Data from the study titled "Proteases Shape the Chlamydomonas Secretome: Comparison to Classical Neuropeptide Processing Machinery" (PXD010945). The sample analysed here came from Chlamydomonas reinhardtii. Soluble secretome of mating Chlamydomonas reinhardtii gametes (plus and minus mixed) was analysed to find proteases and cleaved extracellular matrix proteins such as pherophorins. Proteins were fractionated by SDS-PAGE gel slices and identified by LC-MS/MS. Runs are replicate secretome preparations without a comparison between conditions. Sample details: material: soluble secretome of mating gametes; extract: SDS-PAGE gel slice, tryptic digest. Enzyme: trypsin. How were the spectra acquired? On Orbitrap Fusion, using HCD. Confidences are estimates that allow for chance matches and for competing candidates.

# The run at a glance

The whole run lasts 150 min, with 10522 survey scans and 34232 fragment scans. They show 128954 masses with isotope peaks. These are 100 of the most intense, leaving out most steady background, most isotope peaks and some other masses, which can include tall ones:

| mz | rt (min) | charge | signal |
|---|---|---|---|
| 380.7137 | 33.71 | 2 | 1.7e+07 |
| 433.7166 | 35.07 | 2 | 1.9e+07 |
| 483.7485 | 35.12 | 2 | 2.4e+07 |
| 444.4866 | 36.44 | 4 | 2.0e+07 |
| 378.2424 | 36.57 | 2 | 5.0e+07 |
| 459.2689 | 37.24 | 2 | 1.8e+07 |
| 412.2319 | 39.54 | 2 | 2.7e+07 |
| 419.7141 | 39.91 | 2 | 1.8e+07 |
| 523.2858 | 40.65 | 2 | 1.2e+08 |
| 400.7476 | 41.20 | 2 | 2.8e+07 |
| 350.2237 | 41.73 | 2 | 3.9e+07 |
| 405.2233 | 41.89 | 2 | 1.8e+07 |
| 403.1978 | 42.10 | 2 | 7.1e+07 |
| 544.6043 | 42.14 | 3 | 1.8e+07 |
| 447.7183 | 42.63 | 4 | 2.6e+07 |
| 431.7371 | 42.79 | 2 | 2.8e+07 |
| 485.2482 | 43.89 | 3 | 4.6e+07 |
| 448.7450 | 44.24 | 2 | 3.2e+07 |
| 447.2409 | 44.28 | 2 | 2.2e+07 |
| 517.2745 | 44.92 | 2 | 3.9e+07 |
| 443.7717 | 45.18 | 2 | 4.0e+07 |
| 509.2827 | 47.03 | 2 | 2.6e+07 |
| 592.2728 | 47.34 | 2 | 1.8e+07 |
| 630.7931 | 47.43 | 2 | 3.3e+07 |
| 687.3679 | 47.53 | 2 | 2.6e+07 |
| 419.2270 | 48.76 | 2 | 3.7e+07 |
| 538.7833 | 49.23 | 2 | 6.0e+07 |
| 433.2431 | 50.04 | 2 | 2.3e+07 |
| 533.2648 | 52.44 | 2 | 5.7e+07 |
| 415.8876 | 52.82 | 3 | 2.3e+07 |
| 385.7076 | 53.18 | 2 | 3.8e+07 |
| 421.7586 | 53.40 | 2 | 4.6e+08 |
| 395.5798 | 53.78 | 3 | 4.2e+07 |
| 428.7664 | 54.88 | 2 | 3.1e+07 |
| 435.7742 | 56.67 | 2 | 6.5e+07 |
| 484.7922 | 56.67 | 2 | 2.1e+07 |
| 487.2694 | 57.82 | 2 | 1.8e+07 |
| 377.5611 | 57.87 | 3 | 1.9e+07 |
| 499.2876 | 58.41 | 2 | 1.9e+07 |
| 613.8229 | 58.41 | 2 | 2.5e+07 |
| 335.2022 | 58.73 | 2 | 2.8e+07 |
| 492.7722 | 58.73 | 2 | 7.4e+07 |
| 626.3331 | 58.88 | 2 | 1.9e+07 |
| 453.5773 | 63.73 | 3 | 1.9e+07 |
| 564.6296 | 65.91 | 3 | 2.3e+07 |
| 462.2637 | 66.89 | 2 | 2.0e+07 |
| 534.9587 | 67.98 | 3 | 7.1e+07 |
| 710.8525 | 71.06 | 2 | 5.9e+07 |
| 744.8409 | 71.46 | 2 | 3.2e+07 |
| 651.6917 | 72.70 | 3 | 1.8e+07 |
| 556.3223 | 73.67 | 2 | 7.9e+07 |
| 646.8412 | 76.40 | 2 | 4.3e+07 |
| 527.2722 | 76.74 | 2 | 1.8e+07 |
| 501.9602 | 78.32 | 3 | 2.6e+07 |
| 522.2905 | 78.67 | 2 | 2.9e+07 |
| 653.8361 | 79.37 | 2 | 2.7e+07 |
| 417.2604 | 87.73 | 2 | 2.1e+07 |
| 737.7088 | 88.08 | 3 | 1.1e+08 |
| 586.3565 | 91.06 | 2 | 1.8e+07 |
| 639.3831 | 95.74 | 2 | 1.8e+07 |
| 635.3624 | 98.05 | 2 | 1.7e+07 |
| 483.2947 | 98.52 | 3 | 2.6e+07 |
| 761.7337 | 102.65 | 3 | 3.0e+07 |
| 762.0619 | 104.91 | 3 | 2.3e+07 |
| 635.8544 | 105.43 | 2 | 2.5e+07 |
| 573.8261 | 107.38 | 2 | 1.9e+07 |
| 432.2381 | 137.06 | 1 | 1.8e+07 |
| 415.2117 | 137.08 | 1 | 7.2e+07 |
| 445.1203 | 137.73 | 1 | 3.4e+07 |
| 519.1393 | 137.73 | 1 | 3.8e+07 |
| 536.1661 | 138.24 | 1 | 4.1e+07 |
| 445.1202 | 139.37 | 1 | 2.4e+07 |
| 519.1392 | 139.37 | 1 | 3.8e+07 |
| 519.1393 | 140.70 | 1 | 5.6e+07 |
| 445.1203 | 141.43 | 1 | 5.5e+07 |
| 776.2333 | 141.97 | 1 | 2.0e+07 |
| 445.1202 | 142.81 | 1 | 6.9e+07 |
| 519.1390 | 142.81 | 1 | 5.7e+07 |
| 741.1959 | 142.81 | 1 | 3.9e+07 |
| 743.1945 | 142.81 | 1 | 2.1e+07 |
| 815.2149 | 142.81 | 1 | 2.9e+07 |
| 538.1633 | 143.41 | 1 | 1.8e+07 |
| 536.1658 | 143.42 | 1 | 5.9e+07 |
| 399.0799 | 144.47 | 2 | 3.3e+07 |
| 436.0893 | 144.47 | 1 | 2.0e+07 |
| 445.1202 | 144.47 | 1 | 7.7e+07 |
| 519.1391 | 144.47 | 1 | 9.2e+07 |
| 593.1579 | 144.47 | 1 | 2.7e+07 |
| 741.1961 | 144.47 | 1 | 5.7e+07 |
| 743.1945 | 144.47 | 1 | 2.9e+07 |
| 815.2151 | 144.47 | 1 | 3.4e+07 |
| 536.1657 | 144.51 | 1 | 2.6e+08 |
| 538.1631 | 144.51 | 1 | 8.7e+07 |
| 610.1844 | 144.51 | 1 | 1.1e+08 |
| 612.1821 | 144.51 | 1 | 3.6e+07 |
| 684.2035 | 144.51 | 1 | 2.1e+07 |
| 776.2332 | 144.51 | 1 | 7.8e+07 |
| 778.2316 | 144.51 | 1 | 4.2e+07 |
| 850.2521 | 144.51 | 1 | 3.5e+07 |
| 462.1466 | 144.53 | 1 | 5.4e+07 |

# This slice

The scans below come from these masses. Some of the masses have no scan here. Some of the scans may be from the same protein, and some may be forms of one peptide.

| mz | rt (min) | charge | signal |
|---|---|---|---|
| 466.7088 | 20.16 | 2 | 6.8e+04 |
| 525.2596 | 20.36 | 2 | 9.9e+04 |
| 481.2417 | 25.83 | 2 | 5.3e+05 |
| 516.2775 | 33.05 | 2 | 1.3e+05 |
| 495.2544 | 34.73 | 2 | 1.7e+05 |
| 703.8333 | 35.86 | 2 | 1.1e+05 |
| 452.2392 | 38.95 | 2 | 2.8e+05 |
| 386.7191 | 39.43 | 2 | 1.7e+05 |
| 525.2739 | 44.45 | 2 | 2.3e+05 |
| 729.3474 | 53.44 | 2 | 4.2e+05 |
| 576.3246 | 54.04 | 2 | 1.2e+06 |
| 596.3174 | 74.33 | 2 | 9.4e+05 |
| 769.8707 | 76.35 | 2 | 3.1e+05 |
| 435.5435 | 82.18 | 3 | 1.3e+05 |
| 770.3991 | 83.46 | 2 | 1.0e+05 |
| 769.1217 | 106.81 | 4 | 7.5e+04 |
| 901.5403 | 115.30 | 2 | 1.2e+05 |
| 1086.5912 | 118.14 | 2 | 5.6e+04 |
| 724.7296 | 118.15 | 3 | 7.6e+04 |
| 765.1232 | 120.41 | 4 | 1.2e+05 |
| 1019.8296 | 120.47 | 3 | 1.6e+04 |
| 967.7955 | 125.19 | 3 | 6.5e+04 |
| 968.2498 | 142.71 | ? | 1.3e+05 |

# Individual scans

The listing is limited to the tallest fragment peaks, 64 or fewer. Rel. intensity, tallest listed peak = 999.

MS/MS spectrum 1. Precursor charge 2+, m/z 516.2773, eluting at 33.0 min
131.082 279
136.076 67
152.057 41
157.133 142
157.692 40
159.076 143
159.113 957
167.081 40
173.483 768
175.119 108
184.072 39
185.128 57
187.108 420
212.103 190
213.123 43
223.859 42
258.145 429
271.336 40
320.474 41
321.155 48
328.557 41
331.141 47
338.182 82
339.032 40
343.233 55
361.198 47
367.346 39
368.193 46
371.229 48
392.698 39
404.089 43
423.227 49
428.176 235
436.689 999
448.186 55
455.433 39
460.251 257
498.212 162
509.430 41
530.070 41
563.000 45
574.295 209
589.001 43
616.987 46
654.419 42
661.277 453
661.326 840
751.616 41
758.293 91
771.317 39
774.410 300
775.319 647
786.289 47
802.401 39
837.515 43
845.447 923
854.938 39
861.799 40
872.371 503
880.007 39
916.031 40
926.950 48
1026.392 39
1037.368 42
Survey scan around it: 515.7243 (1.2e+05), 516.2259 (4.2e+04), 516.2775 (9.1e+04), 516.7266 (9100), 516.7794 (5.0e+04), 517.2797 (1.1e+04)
Leading candidate: SVAISNPSTR, probability 0.99
Protein: NADP-dependent glyceraldehyde-3-phosphate dehydrogenase (CHLRE_12g556600v5, A0A2K3D5S6)
Fragment assignments: 175.119: y1 +R; 460.251: y4 +PST; 574.295: y5 +N; 661.326: y6 +S; 774.410: y7 +I; 845.447: y8 +A; 423.227: y8^2+; 187.108: b2 +SV; 258.145: b3 +A; 371.229: b4 +I; 159.113: a2; 343.233: a4; 157.133: int. AI-CO; 185.128: int. AI; 212.103: int. NP

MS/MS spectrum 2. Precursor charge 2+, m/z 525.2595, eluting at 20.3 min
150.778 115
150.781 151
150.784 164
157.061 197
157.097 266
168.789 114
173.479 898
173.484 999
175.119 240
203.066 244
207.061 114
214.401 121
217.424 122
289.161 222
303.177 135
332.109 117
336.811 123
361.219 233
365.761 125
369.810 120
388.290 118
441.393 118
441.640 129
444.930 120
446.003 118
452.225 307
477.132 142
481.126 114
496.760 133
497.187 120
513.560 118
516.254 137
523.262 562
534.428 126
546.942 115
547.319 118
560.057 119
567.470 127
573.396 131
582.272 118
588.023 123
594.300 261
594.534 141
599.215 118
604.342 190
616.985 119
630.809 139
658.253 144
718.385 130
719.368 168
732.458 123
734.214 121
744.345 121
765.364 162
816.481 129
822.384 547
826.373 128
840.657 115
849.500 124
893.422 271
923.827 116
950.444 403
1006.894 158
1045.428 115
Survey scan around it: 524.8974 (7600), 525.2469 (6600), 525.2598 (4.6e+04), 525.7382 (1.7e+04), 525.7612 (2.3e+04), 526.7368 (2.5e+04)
Leading candidate: VGAGGNAAYGGR, probability 0.99
Protein: tRNA-binding domain-containing protein (CHLRE_07g326950v5, A0A2K3DJL0)
Fragment assignments: 175.119: y1 +R; 289.161: y3 +GG; 452.225: y4 +Y; 523.262: y5 +A; 594.300: y6 +A; 765.364: y8 +GN; 822.384: y9 +G; 893.422: y10 +A; 950.444: y11 +G; 157.097: b2 +VG; 516.254: precursor-H2O^2+

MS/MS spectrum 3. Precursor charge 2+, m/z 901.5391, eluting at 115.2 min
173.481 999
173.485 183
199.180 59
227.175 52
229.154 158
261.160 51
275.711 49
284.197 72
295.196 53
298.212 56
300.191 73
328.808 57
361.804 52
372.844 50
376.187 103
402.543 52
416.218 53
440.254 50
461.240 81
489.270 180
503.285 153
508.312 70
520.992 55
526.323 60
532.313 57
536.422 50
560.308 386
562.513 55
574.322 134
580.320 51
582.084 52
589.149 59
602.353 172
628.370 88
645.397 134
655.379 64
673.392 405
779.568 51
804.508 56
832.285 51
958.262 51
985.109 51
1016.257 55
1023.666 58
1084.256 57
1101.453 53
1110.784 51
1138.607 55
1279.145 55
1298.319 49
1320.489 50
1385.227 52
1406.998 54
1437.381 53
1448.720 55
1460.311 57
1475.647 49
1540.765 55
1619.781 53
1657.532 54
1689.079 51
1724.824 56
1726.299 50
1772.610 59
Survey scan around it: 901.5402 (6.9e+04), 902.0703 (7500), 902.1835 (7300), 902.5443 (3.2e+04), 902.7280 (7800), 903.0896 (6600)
Leading candidate: no confident match

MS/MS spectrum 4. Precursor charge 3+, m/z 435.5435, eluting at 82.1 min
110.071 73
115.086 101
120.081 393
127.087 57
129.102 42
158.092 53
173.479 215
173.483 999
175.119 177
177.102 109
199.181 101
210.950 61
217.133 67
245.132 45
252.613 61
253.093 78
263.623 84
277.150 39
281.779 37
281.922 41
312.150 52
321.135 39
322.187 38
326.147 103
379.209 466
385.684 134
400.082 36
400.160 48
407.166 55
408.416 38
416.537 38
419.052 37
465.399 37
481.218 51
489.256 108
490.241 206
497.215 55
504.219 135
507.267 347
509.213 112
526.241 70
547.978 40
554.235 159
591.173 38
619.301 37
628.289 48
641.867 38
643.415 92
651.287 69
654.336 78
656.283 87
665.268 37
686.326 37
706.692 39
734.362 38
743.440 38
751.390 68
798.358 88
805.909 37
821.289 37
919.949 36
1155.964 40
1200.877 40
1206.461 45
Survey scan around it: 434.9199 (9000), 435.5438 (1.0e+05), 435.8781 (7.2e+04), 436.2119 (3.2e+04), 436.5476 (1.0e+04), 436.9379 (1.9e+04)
Leading candidate: GPDHFPFQGFR, probability 0.99
Protein: NADP-dependent glyceraldehyde-3-phosphate dehydrogenase (CHLRE_12g556600v5, A0A2K3D5S6)
Fragment assignments: 175.119: y1 +R; 322.187: y2 +F; 379.209: y3 +G; 507.267: y4 +Q; 654.336: y5 +F; 751.390: y6 +P; 416.537: y10^3+; 407.166: b4; 554.235: b5 +F; 651.287: b6 +P; 326.147: b6^2+; 798.358: b7 +F; 158.092: y1-NH3; 489.256: y4-H2O; 490.241: y4-NH3; 734.362: y6-NH3; 127.087: a2; 526.241: a5; 400.160: int. DHF; 497.215: int. PDHF; 110.071: immonium H; 120.081: immonium F

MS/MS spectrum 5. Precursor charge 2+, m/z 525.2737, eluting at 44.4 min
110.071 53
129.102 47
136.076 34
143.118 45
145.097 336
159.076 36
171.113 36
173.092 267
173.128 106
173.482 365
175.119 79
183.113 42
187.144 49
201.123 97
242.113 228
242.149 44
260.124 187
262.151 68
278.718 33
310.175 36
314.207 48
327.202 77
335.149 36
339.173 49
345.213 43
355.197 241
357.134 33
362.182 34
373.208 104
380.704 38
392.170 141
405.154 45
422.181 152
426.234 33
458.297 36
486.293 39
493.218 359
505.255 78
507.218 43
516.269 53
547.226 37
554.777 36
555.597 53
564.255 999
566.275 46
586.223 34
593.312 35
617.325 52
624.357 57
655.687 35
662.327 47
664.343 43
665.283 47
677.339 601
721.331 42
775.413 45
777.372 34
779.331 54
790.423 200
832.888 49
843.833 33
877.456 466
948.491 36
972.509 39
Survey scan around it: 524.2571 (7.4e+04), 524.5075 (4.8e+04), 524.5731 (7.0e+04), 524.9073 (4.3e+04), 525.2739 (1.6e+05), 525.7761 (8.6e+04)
Leading candidate: TASLIAASC(cam)R, probability 0.99
Protein: Uncharacterized protein (CHLRE_13g565650v5, A8HRQ4)
Fragment assignments: 175.119: y1 +R; 335.149: y2 +C(cam); 422.181: y3 +S; 493.218: y4 +A; 564.255: y5 +A; 677.339: y6 +I; 339.173: y6^2+; 790.423: y7 +L; 877.456: y8 +S; 948.491: y9 +A; 173.092: b2 +TA; 260.124: b3 +S; 373.208: b4 +L; 486.293: b5 +I; 405.154: y3-NH3; 547.226: y5-NH3; 242.113: b3-H2O; 355.197: b4-H2O; 145.097: a2; 345.213: a4; 458.297: a5; 516.269: precursor-H2O^2+; 159.076: int. AS; 173.128: int. SL-CO; 183.113: int. SL-H2O; 201.123: int. SL; 314.207: int. SLI

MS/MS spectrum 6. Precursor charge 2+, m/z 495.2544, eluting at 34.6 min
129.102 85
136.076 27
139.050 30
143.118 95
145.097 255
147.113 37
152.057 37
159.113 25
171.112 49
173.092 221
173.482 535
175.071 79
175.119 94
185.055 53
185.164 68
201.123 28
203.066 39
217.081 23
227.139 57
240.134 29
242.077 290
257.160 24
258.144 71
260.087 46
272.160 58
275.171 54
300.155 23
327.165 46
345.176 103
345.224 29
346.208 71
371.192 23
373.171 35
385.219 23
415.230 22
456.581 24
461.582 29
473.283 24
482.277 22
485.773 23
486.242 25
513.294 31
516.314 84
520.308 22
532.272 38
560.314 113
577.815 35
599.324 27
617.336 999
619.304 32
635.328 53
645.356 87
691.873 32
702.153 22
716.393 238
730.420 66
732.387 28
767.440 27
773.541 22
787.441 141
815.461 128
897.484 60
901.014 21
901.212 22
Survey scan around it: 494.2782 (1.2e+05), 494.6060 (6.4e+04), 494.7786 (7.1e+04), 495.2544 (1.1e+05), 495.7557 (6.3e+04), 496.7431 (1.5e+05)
Leading candidate: DSGIGSQGIR, probability 0.99
Protein: NADP-dependent glyceraldehyde-3-phosphate dehydrogenase (CHLRE_12g556600v5, A0A2K3D5S6)
Fragment assignments: 175.119: y1 +R; 345.224: y3 +GI; 473.283: y4 +Q; 560.314: y5 +S; 617.336: y6 +G; 730.420: y7 +I; 787.441: y8 +G; 203.066: b2 +DS; 260.087: b3 +G; 373.171: b4 +I; 599.324: y6-H2O; 385.219: y8-H2O^2+; 185.055: b2-H2O; 242.077: b3-H2O; 175.071: a2; 345.176: a4; 240.134: int. SGI-H2O; 258.144: int. SGI

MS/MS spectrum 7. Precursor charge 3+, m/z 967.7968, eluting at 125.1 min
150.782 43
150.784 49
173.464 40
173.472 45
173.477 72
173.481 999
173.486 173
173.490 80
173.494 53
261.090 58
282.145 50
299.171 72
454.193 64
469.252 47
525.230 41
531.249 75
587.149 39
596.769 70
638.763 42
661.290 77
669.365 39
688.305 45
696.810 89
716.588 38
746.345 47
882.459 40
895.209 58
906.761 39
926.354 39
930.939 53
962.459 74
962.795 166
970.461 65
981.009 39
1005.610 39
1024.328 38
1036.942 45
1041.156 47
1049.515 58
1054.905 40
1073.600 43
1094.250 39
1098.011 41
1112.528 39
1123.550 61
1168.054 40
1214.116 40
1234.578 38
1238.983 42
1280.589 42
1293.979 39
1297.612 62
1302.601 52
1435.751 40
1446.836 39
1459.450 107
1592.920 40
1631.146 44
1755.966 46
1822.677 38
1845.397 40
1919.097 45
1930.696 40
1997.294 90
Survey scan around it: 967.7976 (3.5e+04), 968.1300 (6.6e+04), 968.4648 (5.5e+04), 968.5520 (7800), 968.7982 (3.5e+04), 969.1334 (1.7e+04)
Leading candidate: QGLGDADFSAVMEAVLGQAAAEATEAHNK, probability 0.60 / something unlisted, probability 0.40
Protein: 2-hydroxy-3-oxopropionate reductase (CHLRE_06g278148v5, A0A2K3DP15), if the peptide is right
Fragment assignments: 469.252: y4; 970.461: y9; 1112.528: y11 +AA; 1297.612: y13 +GQ; 1049.515: y21^2+; 299.171: b3 +QGL; 1280.589: y13-NH3; 282.145: b3-NH3; 454.193: b5-NH3; 525.230: b6-NH3

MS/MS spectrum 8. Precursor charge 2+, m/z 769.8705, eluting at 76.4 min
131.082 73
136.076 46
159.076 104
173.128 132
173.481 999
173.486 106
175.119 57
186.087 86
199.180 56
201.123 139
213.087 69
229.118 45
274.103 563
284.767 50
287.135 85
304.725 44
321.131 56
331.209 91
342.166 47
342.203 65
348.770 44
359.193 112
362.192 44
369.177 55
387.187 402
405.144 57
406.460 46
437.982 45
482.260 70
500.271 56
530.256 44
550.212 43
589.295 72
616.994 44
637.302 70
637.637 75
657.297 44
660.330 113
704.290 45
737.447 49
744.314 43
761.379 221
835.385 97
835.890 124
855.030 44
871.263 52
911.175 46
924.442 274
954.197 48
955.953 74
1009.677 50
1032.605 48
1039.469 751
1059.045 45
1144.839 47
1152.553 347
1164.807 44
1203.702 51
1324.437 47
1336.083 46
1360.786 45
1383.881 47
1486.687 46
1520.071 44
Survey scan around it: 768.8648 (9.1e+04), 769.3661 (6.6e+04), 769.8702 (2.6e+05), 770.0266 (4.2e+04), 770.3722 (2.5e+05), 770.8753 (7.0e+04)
Leading candidate: SADLIDYTAEEGVR, probability 0.99
Protein: NADP-dependent glyceraldehyde-3-phosphate dehydrogenase (CHLRE_12g556600v5, A0A2K3D5S6)
Fragment assignments: 175.119: y1 +R; 331.209: y3 +GV; 589.295: y5 +EE; 660.330: y6 +A; 761.379: y7 +T; 924.442: y8 +Y; 1039.469: y9 +D; 1152.553: y10 +I; 159.076: b2 +SA; 274.103: b3 +D; 387.187: b4 +L; 500.271: b5 +I; 369.177: b4-H2O; 482.260: b5-H2O; 131.082: a2; 359.193: a4; 201.123: int. DL-CO; 229.118: int. DL; 342.203: int. DLI; 136.076: immonium Y

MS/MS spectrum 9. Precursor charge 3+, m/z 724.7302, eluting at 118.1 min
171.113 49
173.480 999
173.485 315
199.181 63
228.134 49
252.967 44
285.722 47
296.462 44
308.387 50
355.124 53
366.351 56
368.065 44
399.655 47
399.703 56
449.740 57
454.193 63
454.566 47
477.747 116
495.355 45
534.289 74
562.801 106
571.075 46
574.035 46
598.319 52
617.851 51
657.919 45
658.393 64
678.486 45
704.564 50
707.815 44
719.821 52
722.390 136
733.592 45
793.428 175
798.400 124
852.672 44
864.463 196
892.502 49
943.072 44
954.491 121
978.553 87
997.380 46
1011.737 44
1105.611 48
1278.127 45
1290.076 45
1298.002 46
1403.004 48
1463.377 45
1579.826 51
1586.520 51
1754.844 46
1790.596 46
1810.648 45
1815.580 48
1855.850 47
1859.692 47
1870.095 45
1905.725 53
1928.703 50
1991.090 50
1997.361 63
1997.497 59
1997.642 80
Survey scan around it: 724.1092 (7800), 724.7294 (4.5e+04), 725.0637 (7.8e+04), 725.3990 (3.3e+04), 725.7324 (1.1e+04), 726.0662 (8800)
Leading candidate: QQDVIDVVGLGAIAAPM(ox)FALK, probability 0.90
Protein: 2-hydroxy-3-oxopropionate reductase (CHLRE_06g278148v5, A0A2K3DP15)
Fragment assignments: 722.390: y6; 793.428: y7 +A; 864.463: y8 +A; 1105.611: y11 +GAI; 798.400: b7; 954.491: b9 +VG; 658.393: y6-CH4SO; 892.502: y18-NH3^2+; 355.124: b3-NH3; 454.193: b4-NH3

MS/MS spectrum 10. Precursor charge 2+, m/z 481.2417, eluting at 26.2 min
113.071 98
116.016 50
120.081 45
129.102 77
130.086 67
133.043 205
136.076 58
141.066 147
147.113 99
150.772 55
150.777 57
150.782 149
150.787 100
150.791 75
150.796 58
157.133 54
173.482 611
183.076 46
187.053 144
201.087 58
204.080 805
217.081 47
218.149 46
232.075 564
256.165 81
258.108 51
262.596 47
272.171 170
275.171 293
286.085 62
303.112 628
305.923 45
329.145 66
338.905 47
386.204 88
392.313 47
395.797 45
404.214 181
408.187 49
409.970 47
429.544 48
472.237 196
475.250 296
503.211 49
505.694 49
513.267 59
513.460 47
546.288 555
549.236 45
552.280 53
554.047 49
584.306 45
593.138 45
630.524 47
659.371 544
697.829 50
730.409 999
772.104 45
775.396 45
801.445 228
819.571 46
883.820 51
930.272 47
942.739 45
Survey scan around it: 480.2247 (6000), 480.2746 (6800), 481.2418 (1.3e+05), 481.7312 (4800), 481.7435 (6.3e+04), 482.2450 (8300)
Leading candidate: C(cam)AALAAEGAK, probability 0.99
Protein: 2-hydroxy-3-oxopropionate reductase (CHLRE_06g278148v5, A0A2K3DP15)
Fragment assignments: 147.113: y1 +K; 218.149: y2 +A; 275.171: y3 +G; 404.214: y4 +E; 475.250: y5 +A; 546.288: y6 +A; 659.371: y7 +L; 730.409: y8 +A; 801.445: y9 +A; 232.075: b2 +C(cam)A; 303.112: b3 +A; 129.102: y1-H2O; 130.086: y1-NH3; 386.204: y4-H2O; 133.043: a1; 204.080: a2; 472.237: precursor-H2O^2+; 183.076: int. AE-H2O; 201.087: int. AE; 256.165: int. AAL; 258.108: int. AEG; 329.145: int. AAEG

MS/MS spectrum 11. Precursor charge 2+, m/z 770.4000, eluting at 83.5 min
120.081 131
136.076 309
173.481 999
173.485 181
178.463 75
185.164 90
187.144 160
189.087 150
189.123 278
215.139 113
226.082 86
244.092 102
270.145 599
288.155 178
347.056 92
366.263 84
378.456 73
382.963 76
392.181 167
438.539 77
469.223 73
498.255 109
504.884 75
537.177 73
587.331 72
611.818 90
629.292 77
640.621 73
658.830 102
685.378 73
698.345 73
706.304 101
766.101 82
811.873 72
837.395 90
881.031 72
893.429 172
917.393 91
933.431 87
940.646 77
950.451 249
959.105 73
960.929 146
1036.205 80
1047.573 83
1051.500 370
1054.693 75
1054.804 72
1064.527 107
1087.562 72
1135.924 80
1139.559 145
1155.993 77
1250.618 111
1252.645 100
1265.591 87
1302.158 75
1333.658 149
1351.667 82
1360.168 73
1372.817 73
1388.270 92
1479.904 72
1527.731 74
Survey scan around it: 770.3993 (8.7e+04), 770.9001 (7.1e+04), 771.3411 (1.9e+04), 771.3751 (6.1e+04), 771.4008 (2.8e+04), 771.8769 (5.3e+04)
Leading candidate: STVINLDKESYTLG, probability 0.90
Protein: NADP-dependent glyceraldehyde-3-phosphate dehydrogenase (CHLRE_12g556600v5, A0A2K3D5S6)
Fragment assignments: 189.123: y2 +LG; 1139.559: y10; 1252.645: y11 +I; 189.087: b2 +ST; 288.155: b3 +V; 1087.562: b10; 1250.618: b11 +Y; 1351.667: b12 +T; 270.145: b3-H2O; 498.255: b5-NH3; 1333.658: b12-H2O; 136.076: immonium Y

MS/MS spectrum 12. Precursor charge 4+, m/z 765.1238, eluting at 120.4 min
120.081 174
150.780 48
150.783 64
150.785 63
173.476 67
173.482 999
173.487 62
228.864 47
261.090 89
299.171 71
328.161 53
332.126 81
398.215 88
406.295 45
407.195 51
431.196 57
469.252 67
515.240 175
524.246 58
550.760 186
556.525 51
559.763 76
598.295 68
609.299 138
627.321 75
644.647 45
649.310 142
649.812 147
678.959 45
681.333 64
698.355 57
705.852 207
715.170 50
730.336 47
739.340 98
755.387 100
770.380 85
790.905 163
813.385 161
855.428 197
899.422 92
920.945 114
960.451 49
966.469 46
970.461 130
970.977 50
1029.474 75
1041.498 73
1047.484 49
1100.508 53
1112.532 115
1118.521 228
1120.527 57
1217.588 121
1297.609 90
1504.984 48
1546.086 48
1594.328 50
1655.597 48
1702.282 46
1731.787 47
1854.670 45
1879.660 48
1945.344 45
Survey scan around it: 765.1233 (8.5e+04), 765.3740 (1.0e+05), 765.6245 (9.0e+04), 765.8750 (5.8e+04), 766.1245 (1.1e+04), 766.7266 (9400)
Leading candidate: RQGLGDADFSAVMEAVLGQAAAEATEAHNK, probability 0.99
Protein: 2-hydroxy-3-oxopropionate reductase (CHLRE_06g278148v5, A0A2K3DP15)
Fragment assignments: 398.215: y3 +HNK; 469.252: y4 +A; 598.295: y5 +E; 770.380: y7 +AT; 899.422: y8 +E; 970.461: y9 +A; 1041.498: y10 +A; 1112.532: y11 +A; 1297.609: y13 +GQ; 649.310: y13^2+; 705.852: y14^2+ +L; 755.387: y15^2+ +V; 790.905: y16^2+ +A; 855.428: y17^2+ +E; 920.945: y18^2+ +M; 627.321: b6; 698.355: b7 +A; 813.385: b8 +D; 407.195: b8^2+; 960.451: b9 +F; 1047.484: b10 +S; 524.246: b10^2+; 1118.521: b11 +A; 559.763: b11^2+; 1217.588: b12 +V; 609.299: b12^2+; 739.340: b14^2+ +ME; 681.333: b7-NH3; 1029.474: b10-H2O; 515.240: b10-H2O^2+; 1100.508: b11-H2O; 550.760: b11-H2O^2+; 730.336: b14-H2O^2+; 261.090: int. ME; 299.171: int. QGL; 328.161: int. GQAA; 332.126: int. MEA; 431.196: int. AVME; 120.081: immonium F; 649.812: y13^2+ 13C

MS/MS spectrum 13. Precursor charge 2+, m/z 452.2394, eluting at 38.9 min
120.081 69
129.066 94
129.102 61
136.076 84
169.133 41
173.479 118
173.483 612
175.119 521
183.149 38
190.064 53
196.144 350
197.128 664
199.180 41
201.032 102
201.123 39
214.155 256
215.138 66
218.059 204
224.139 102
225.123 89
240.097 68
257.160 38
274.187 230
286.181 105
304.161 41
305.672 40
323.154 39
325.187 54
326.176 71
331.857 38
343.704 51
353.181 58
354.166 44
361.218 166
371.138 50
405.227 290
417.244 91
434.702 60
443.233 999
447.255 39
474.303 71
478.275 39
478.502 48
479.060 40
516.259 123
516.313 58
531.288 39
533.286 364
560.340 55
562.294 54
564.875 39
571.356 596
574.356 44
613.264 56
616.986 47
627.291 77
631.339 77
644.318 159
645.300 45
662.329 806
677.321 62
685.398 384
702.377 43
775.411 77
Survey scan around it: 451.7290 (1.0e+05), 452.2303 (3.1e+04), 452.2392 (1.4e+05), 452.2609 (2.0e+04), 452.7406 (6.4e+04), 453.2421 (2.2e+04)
Leading candidate: QIEQMVR, probability 0.99
Protein: Uncharacterized protein (CHLRE_17g734500v5, A8IW47)
Fragment assignments: 175.119: y1 +R; 274.187: y2 +V; 405.227: y3 +M; 533.286: y4 +Q; 662.329: y5 +E; 775.411: y6 +I; 257.160: y2-NH3; 516.259: y4-NH3; 644.318: y5-H2O; 645.300: y5-NH3; 323.154: y5-NH3^2+; 224.139: b2-H2O; 225.123: b2-NH3; 353.181: b3-H2O; 354.166: b3-NH3; 613.264: b5-NH3; 214.155: a2; 443.233: precursor-H2O^2+
Likely also present: GC(cam)NPISVR, 2+, precursor 451.73. Ions: 218.059: b2; 361.218: y3; 474.303: y4; 571.356: y5; 685.398: y6

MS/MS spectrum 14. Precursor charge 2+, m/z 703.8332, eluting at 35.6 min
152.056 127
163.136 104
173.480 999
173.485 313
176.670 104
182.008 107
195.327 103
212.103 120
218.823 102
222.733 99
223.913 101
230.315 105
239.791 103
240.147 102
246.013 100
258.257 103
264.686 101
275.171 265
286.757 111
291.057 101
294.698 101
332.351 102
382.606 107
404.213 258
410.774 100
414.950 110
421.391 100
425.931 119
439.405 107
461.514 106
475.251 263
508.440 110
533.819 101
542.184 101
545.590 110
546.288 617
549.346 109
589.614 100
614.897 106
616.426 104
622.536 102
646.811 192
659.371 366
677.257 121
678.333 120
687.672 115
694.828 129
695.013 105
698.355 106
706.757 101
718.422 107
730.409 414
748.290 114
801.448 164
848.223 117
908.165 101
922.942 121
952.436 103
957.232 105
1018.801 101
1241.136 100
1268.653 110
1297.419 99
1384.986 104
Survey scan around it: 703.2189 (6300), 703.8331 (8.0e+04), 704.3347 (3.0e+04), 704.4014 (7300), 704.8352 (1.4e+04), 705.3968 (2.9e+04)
Compared with scan 10, this peptide measures about 445.18 Da heavier. Shared peaks include that scan's y3, y4, y5, y6, y7, y8 and y9. Shifted by that mass: that scan's b2 to 677.257 (b6 here), b3 to 748.290 (b7 here).
Leading candidate: NPDKC(triox)AALAAEGAK, probability 0.90
Protein: 2-hydroxy-3-oxopropionate reductase (CHLRE_06g278148v5, A0A2K3DP15)
Fragment assignments: 275.171: y3 +GAK; 404.213: y4 +E; 475.251: y5 +A; 546.288: y6 +A; 659.371: y7 +L; 730.409: y8 +A; 801.448: y9 +A; 952.436: y10 +C(triox); 646.811: y13^2+ +PDK; 212.103: b2 +NP; 677.257: b6; 748.290: b7 +A; 694.828: precursor-H2O^2+

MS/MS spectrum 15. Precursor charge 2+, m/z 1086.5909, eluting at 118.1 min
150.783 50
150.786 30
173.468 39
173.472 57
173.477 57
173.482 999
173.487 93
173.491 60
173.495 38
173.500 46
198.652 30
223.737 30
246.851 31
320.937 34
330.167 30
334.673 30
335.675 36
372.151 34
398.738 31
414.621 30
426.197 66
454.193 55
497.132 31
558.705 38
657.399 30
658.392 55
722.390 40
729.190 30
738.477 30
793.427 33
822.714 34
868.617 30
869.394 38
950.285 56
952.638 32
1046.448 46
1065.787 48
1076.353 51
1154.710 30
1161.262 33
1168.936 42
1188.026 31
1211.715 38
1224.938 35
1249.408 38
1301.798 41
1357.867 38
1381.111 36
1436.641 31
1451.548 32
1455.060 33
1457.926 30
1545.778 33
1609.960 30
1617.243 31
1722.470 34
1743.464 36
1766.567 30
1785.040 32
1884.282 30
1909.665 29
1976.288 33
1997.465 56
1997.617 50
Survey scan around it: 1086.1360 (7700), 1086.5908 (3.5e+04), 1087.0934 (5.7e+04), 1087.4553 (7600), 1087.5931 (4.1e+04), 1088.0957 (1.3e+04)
Leading candidate: QQDVIDVVGLGAIAAPM(ox)FALK, probability 0.60 / something unlisted, probability 0.40
Protein: 2-hydroxy-3-oxopropionate reductase (CHLRE_06g278148v5, A0A2K3DP15), if the peptide is right
Fragment assignments: 722.390: y6; 793.427: y7 +A; 372.151: b3 +QQD; 658.392: y6-CH4SO; 1211.715: y13-CH4SO; 454.193: b4-NH3

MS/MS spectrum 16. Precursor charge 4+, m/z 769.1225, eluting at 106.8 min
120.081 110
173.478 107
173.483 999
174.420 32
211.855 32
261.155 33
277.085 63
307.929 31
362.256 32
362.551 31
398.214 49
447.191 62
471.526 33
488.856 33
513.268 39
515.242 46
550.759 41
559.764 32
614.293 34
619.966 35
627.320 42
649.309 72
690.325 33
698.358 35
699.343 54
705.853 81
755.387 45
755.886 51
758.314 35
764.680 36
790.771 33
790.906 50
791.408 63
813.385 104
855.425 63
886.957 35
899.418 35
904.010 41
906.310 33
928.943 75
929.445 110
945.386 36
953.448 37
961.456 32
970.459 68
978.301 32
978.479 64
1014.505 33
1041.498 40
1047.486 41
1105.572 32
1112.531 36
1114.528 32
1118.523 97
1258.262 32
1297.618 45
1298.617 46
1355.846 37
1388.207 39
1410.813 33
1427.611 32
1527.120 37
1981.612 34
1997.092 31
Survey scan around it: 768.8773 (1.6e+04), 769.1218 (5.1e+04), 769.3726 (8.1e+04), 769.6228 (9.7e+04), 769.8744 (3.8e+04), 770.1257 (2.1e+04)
Against scan 12, this peptide measures about 15.99 Da heavier. The peaks in common include scan 12's y10, y11, y13, y13^2+, y14^2+, y15^2+, y16^2+ and y17^2+. Shifted by that mass, divided by the ion's charge: scan 12's y18^2+ to 928.943.
Leading candidate: RQGLGDADFSAVM(ox)EAVLGQAAAEATEAHNK, probability 0.99
Protein: 2-hydroxy-3-oxopropionate reductase (CHLRE_06g278148v5, A0A2K3DP15)
Fragment assignments: 261.155: y2 +NK; 398.214: y3 +H; 699.343: y6 +TEA; 899.418: y8 +EA; 970.459: y9 +A; 1041.498: y10 +A; 1112.531: y11 +A; 1297.618: y13 +GQ; 649.309: y13^2+; 705.853: y14^2+ +L; 755.387: y15^2+ +V; 790.906: y16^2+ +A; 855.425: y17^2+ +E; 928.943: y18^2+ +M(ox); 978.479: y19^2+ +V; 627.320: b6; 698.358: b7 +A; 813.385: b8 +D; 1047.486: b10 +FS; 1118.523: b11 +A; 559.764: b11^2+; 515.242: b10-H2O^2+; 550.759: b11-H2O^2+; 447.191: int. AVM(ox)E; 120.081: immonium F; 755.886: y15^2+ 13C; 791.408: y16^2+ 13C; 929.445: y18^2+ 13C; 1298.617: y13 13C

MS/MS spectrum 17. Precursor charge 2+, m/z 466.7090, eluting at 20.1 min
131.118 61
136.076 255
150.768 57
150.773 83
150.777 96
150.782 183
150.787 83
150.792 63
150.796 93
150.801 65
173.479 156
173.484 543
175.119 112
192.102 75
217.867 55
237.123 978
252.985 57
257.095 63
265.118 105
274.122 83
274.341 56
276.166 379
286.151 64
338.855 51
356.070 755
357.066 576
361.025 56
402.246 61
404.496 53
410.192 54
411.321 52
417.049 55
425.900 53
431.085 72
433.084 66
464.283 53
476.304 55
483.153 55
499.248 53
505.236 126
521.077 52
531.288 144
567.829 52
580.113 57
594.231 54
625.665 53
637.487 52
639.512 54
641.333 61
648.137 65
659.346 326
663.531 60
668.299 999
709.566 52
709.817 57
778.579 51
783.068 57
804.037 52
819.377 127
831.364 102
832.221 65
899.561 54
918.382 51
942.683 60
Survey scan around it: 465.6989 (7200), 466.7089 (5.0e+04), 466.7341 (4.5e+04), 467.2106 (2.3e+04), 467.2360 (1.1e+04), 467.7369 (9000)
Leading candidate: TYYNDTR, probability 0.99
Protein: PCI domain-containing protein (CHLRE_17g708300v5, A0A2K3CPH2)
Fragment assignments: 175.119: y1 +R; 276.166: y2 +T; 505.236: y4 +ND; 668.299: y5 +Y; 831.364: y6 +Y; 265.118: b2 +TY; 237.123: a2; 136.076: immonium Y
Likely also present: LC(cam)QEVQR, 2+, precursor 466.73. Ions: 274.122: b2; 402.246: y3; 531.288: y4; 659.346: y5; 819.377: y6

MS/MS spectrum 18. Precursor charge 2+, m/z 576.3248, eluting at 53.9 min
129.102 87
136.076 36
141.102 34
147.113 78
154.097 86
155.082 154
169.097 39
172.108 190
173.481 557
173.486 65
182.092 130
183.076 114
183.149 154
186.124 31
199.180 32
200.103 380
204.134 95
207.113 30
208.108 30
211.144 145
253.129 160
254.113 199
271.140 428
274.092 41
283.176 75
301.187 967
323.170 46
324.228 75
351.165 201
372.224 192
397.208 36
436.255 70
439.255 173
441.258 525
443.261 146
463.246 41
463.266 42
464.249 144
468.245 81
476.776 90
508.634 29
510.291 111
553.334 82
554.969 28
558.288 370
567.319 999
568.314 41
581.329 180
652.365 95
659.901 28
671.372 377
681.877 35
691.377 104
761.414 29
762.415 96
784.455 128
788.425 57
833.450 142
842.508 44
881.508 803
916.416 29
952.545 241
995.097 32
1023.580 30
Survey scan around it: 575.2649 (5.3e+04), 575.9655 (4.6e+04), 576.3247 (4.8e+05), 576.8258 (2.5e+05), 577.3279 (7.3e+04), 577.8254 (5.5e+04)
Leading candidate: QAAPLIDAAPGK, probability 0.99
Protein: 2-hydroxy-3-oxopropionate reductase (CHLRE_06g278148v5, A0A2K3DP15)
Fragment assignments: 147.113: y1 +K; 204.134: y2 +G; 301.187: y3 +P; 372.224: y4 +A; 443.261: y5 +A; 558.288: y6 +D; 671.372: y7 +I; 784.455: y8 +L; 881.508: y9 +P; 441.258: y9^2+; 952.545: y10 +A; 476.776: y10^2+; 1023.580: y11 +A; 200.103: b2 +QA; 271.140: b3 +A; 129.102: y1-H2O; 186.124: y2-H2O; 283.176: y3-H2O; 182.092: b2-H2O; 183.076: b2-NH3; 253.129: b3-H2O; 254.113: b3-NH3; 351.165: b4-NH3; 463.266: b5-H2O; 464.249: b5-NH3; 691.377: b7-H2O; 762.415: b8-H2O; 833.450: b9-H2O; 172.108: a2; 567.319: precursor-H2O^2+; 141.102: int. AP-CO; 155.082: int. PG; 169.097: int. AP; 183.149: int. PL-CO; 211.144: int. PL; 324.228: int. PLI; 439.255: int. PLID; 510.291: int. PLIDA; 581.329: int. PLIDAA

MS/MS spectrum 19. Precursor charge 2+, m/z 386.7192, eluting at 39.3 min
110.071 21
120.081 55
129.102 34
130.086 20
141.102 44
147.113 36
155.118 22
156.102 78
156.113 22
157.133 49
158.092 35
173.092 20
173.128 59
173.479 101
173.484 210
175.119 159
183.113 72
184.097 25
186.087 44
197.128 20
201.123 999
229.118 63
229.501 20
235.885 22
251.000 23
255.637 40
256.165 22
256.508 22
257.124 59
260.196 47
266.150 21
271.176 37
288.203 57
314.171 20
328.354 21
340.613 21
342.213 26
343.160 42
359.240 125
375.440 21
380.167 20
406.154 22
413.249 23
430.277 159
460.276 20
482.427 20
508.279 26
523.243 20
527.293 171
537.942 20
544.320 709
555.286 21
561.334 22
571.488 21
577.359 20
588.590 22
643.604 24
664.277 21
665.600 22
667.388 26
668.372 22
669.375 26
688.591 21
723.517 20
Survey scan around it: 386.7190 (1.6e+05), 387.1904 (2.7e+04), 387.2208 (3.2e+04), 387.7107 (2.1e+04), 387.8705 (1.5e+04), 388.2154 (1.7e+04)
Leading candidate: DINAAIR, probability 0.99
Protein: NADP-dependent glyceraldehyde-3-phosphate dehydrogenase (CHLRE_12g556600v5, A0A2K3D5S6)
Fragment assignments: 175.119: y1 +R; 288.203: y2 +I; 359.240: y3 +A; 430.277: y4 +A; 544.320: y5 +N; 229.118: b2 +DI; 343.160: b3 +N; 158.092: y1-NH3; 271.176: y2-NH3; 342.213: y3-NH3; 413.249: y4-NH3; 527.293: y5-NH3; 201.123: a2; 186.087: int. NA; 256.165: int. AAI; 257.124: int. NAA

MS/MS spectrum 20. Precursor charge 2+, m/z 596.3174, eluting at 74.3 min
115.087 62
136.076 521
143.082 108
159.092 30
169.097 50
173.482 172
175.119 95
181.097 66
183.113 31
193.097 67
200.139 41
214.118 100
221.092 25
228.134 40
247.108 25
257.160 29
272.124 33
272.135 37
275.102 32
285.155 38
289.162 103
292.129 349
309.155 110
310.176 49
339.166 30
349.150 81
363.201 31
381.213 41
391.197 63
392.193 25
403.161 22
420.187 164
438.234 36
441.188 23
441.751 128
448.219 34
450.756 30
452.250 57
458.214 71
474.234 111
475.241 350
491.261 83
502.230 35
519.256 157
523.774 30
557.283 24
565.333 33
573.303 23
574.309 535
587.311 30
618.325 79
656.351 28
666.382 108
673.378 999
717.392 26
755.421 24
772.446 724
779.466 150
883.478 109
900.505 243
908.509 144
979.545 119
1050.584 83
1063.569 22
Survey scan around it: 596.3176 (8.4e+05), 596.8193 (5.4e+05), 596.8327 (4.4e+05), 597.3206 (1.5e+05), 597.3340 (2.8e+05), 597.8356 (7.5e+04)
Leading candidate: AGYQVVVWNR, probability 0.99
Protein: 2-hydroxy-3-oxopropionate reductase (CHLRE_06g278148v5, A0A2K3DP15)
Fragment assignments: 175.119: y1 +R; 289.162: y2 +N; 475.241: y3 +W; 574.309: y4 +V; 673.378: y5 +V; 772.446: y6 +V; 900.505: y7 +Q; 450.756: y7^2+; 1063.569: y8 +Y; 292.129: b3 +AGY; 420.187: b4 +Q; 519.256: b5 +V; 618.325: b6 +V; 717.392: b7 +V; 272.135: y2-NH3; 458.214: y3-NH3; 557.283: y4-NH3; 656.351: y5-NH3; 755.421: y6-NH3; 883.478: y7-NH3; 523.774: y8-NH3^2+; 403.161: b4-NH3; 502.230: b5-NH3; 392.193: a4; 491.261: a5; 587.311: precursor-H2O^2+; 193.097: int. GY-CO; 200.139: int. QV-CO; 221.092: int. GY; 228.134: int. QV; 349.150: int. GYQ; 391.197: int. YQV; 448.219: int. GYQV; 136.076: immonium Y; 159.092: immonium W
Likely also present: AAAAELTLAAYK, 2+, precursor 596.83. Ions: 143.082: b2; 214.118: b3; 285.155: b4; 310.176: y2; 381.213: y3; 452.250: y4; 565.333: y5; 666.382: y6; 779.466: y7; 908.509: y8; 979.545: y9; 1050.584: y10

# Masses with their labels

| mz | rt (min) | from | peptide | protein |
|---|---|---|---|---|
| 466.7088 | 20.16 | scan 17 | TYYNDTR | PCI domain-containing protein (A0A2K3CPH2) |
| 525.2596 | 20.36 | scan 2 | VGAGGNAAYGGR | tRNA-binding domain-containing protein (A0A2K3DJL0) |
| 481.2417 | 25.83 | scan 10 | C(cam)AALAAEGAK | 2-hydroxy-3-oxopropionate reductase (A0A2K3DP15) |
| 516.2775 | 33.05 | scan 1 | SVAISNPSTR | NADP-dependent glyceraldehyde-3-phosphate dehydrogenase (A0A2K3D5S6) |
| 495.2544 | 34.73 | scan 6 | DSGIGSQGIR | NADP-dependent glyceraldehyde-3-phosphate dehydrogenase (A0A2K3D5S6) |
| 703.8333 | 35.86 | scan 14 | NPDKC(triox)AALAAEGAK | 2-hydroxy-3-oxopropionate reductase (A0A2K3DP15) |
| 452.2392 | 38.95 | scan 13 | QIEQMVR | Uncharacterized protein (A8IW47) |
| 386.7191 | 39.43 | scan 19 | DINAAIR | NADP-dependent glyceraldehyde-3-phosphate dehydrogenase (A0A2K3D5S6) |
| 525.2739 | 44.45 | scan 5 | TASLIAASC(cam)R | Uncharacterized protein (A8HRQ4) |
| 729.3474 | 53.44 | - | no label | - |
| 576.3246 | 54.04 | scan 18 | QAAPLIDAAPGK | 2-hydroxy-3-oxopropionate reductase (A0A2K3DP15) |
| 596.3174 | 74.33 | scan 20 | AGYQVVVWNR | 2-hydroxy-3-oxopropionate reductase (A0A2K3DP15) |
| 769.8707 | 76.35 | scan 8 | SADLIDYTAEEGVR | NADP-dependent glyceraldehyde-3-phosphate dehydrogenase (A0A2K3D5S6) |
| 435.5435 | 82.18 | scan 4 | GPDHFPFQGFR | NADP-dependent glyceraldehyde-3-phosphate dehydrogenase (A0A2K3D5S6) |
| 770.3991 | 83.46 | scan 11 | STVINLDKESYTLG | NADP-dependent glyceraldehyde-3-phosphate dehydrogenase (A0A2K3D5S6) |
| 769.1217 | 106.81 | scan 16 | RQGLGDADFSAVM(ox)EAVLGQAAAEATEAHNK | 2-hydroxy-3-oxopropionate reductase (A0A2K3DP15) |
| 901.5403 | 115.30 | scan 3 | no label | - |
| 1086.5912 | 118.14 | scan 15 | QQDVIDVVGLGAIAAPM(ox)FALK (uncertain) | 2-hydroxy-3-oxopropionate reductase (A0A2K3DP15), if the peptide is right |
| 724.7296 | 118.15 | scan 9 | QQDVIDVVGLGAIAAPM(ox)FALK | 2-hydroxy-3-oxopropionate reductase (A0A2K3DP15) |
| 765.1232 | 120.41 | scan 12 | RQGLGDADFSAVMEAVLGQAAAEATEAHNK | 2-hydroxy-3-oxopropionate reductase (A0A2K3DP15) |
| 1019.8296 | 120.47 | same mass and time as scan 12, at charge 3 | RQGLGDADFSAVMEAVLGQAAAEATEAHNK | 2-hydroxy-3-oxopropionate reductase (A0A2K3DP15) |
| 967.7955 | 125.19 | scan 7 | QGLGDADFSAVMEAVLGQAAAEATEAHNK (uncertain) | 2-hydroxy-3-oxopropionate reductase (A0A2K3DP15), if the peptide is right |
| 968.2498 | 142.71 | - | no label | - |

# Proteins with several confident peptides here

- Scans 1, 4, 6, 8, 11 and 19: 6 peptides of NADP-dependent glyceraldehyde-3-phosphate dehydrogenase (CHLRE_12g556600v5, A0A2K3D5S6). These scans cover residues 33-42, 118-131, 429-435, 454-474 and 485-498 of its 498 residues.
- Scans 9, 10, 12, 14, 16, 18 and 20: 6 peptides of 2-hydroxy-3-oxopropionate reductase (CHLRE_06g278148v5, A0A2K3DP15). These scans cover residues 74-85, 107-130, 283-303 and 354-383 of its 386 residues. Scans 7 and 15 may belong here too.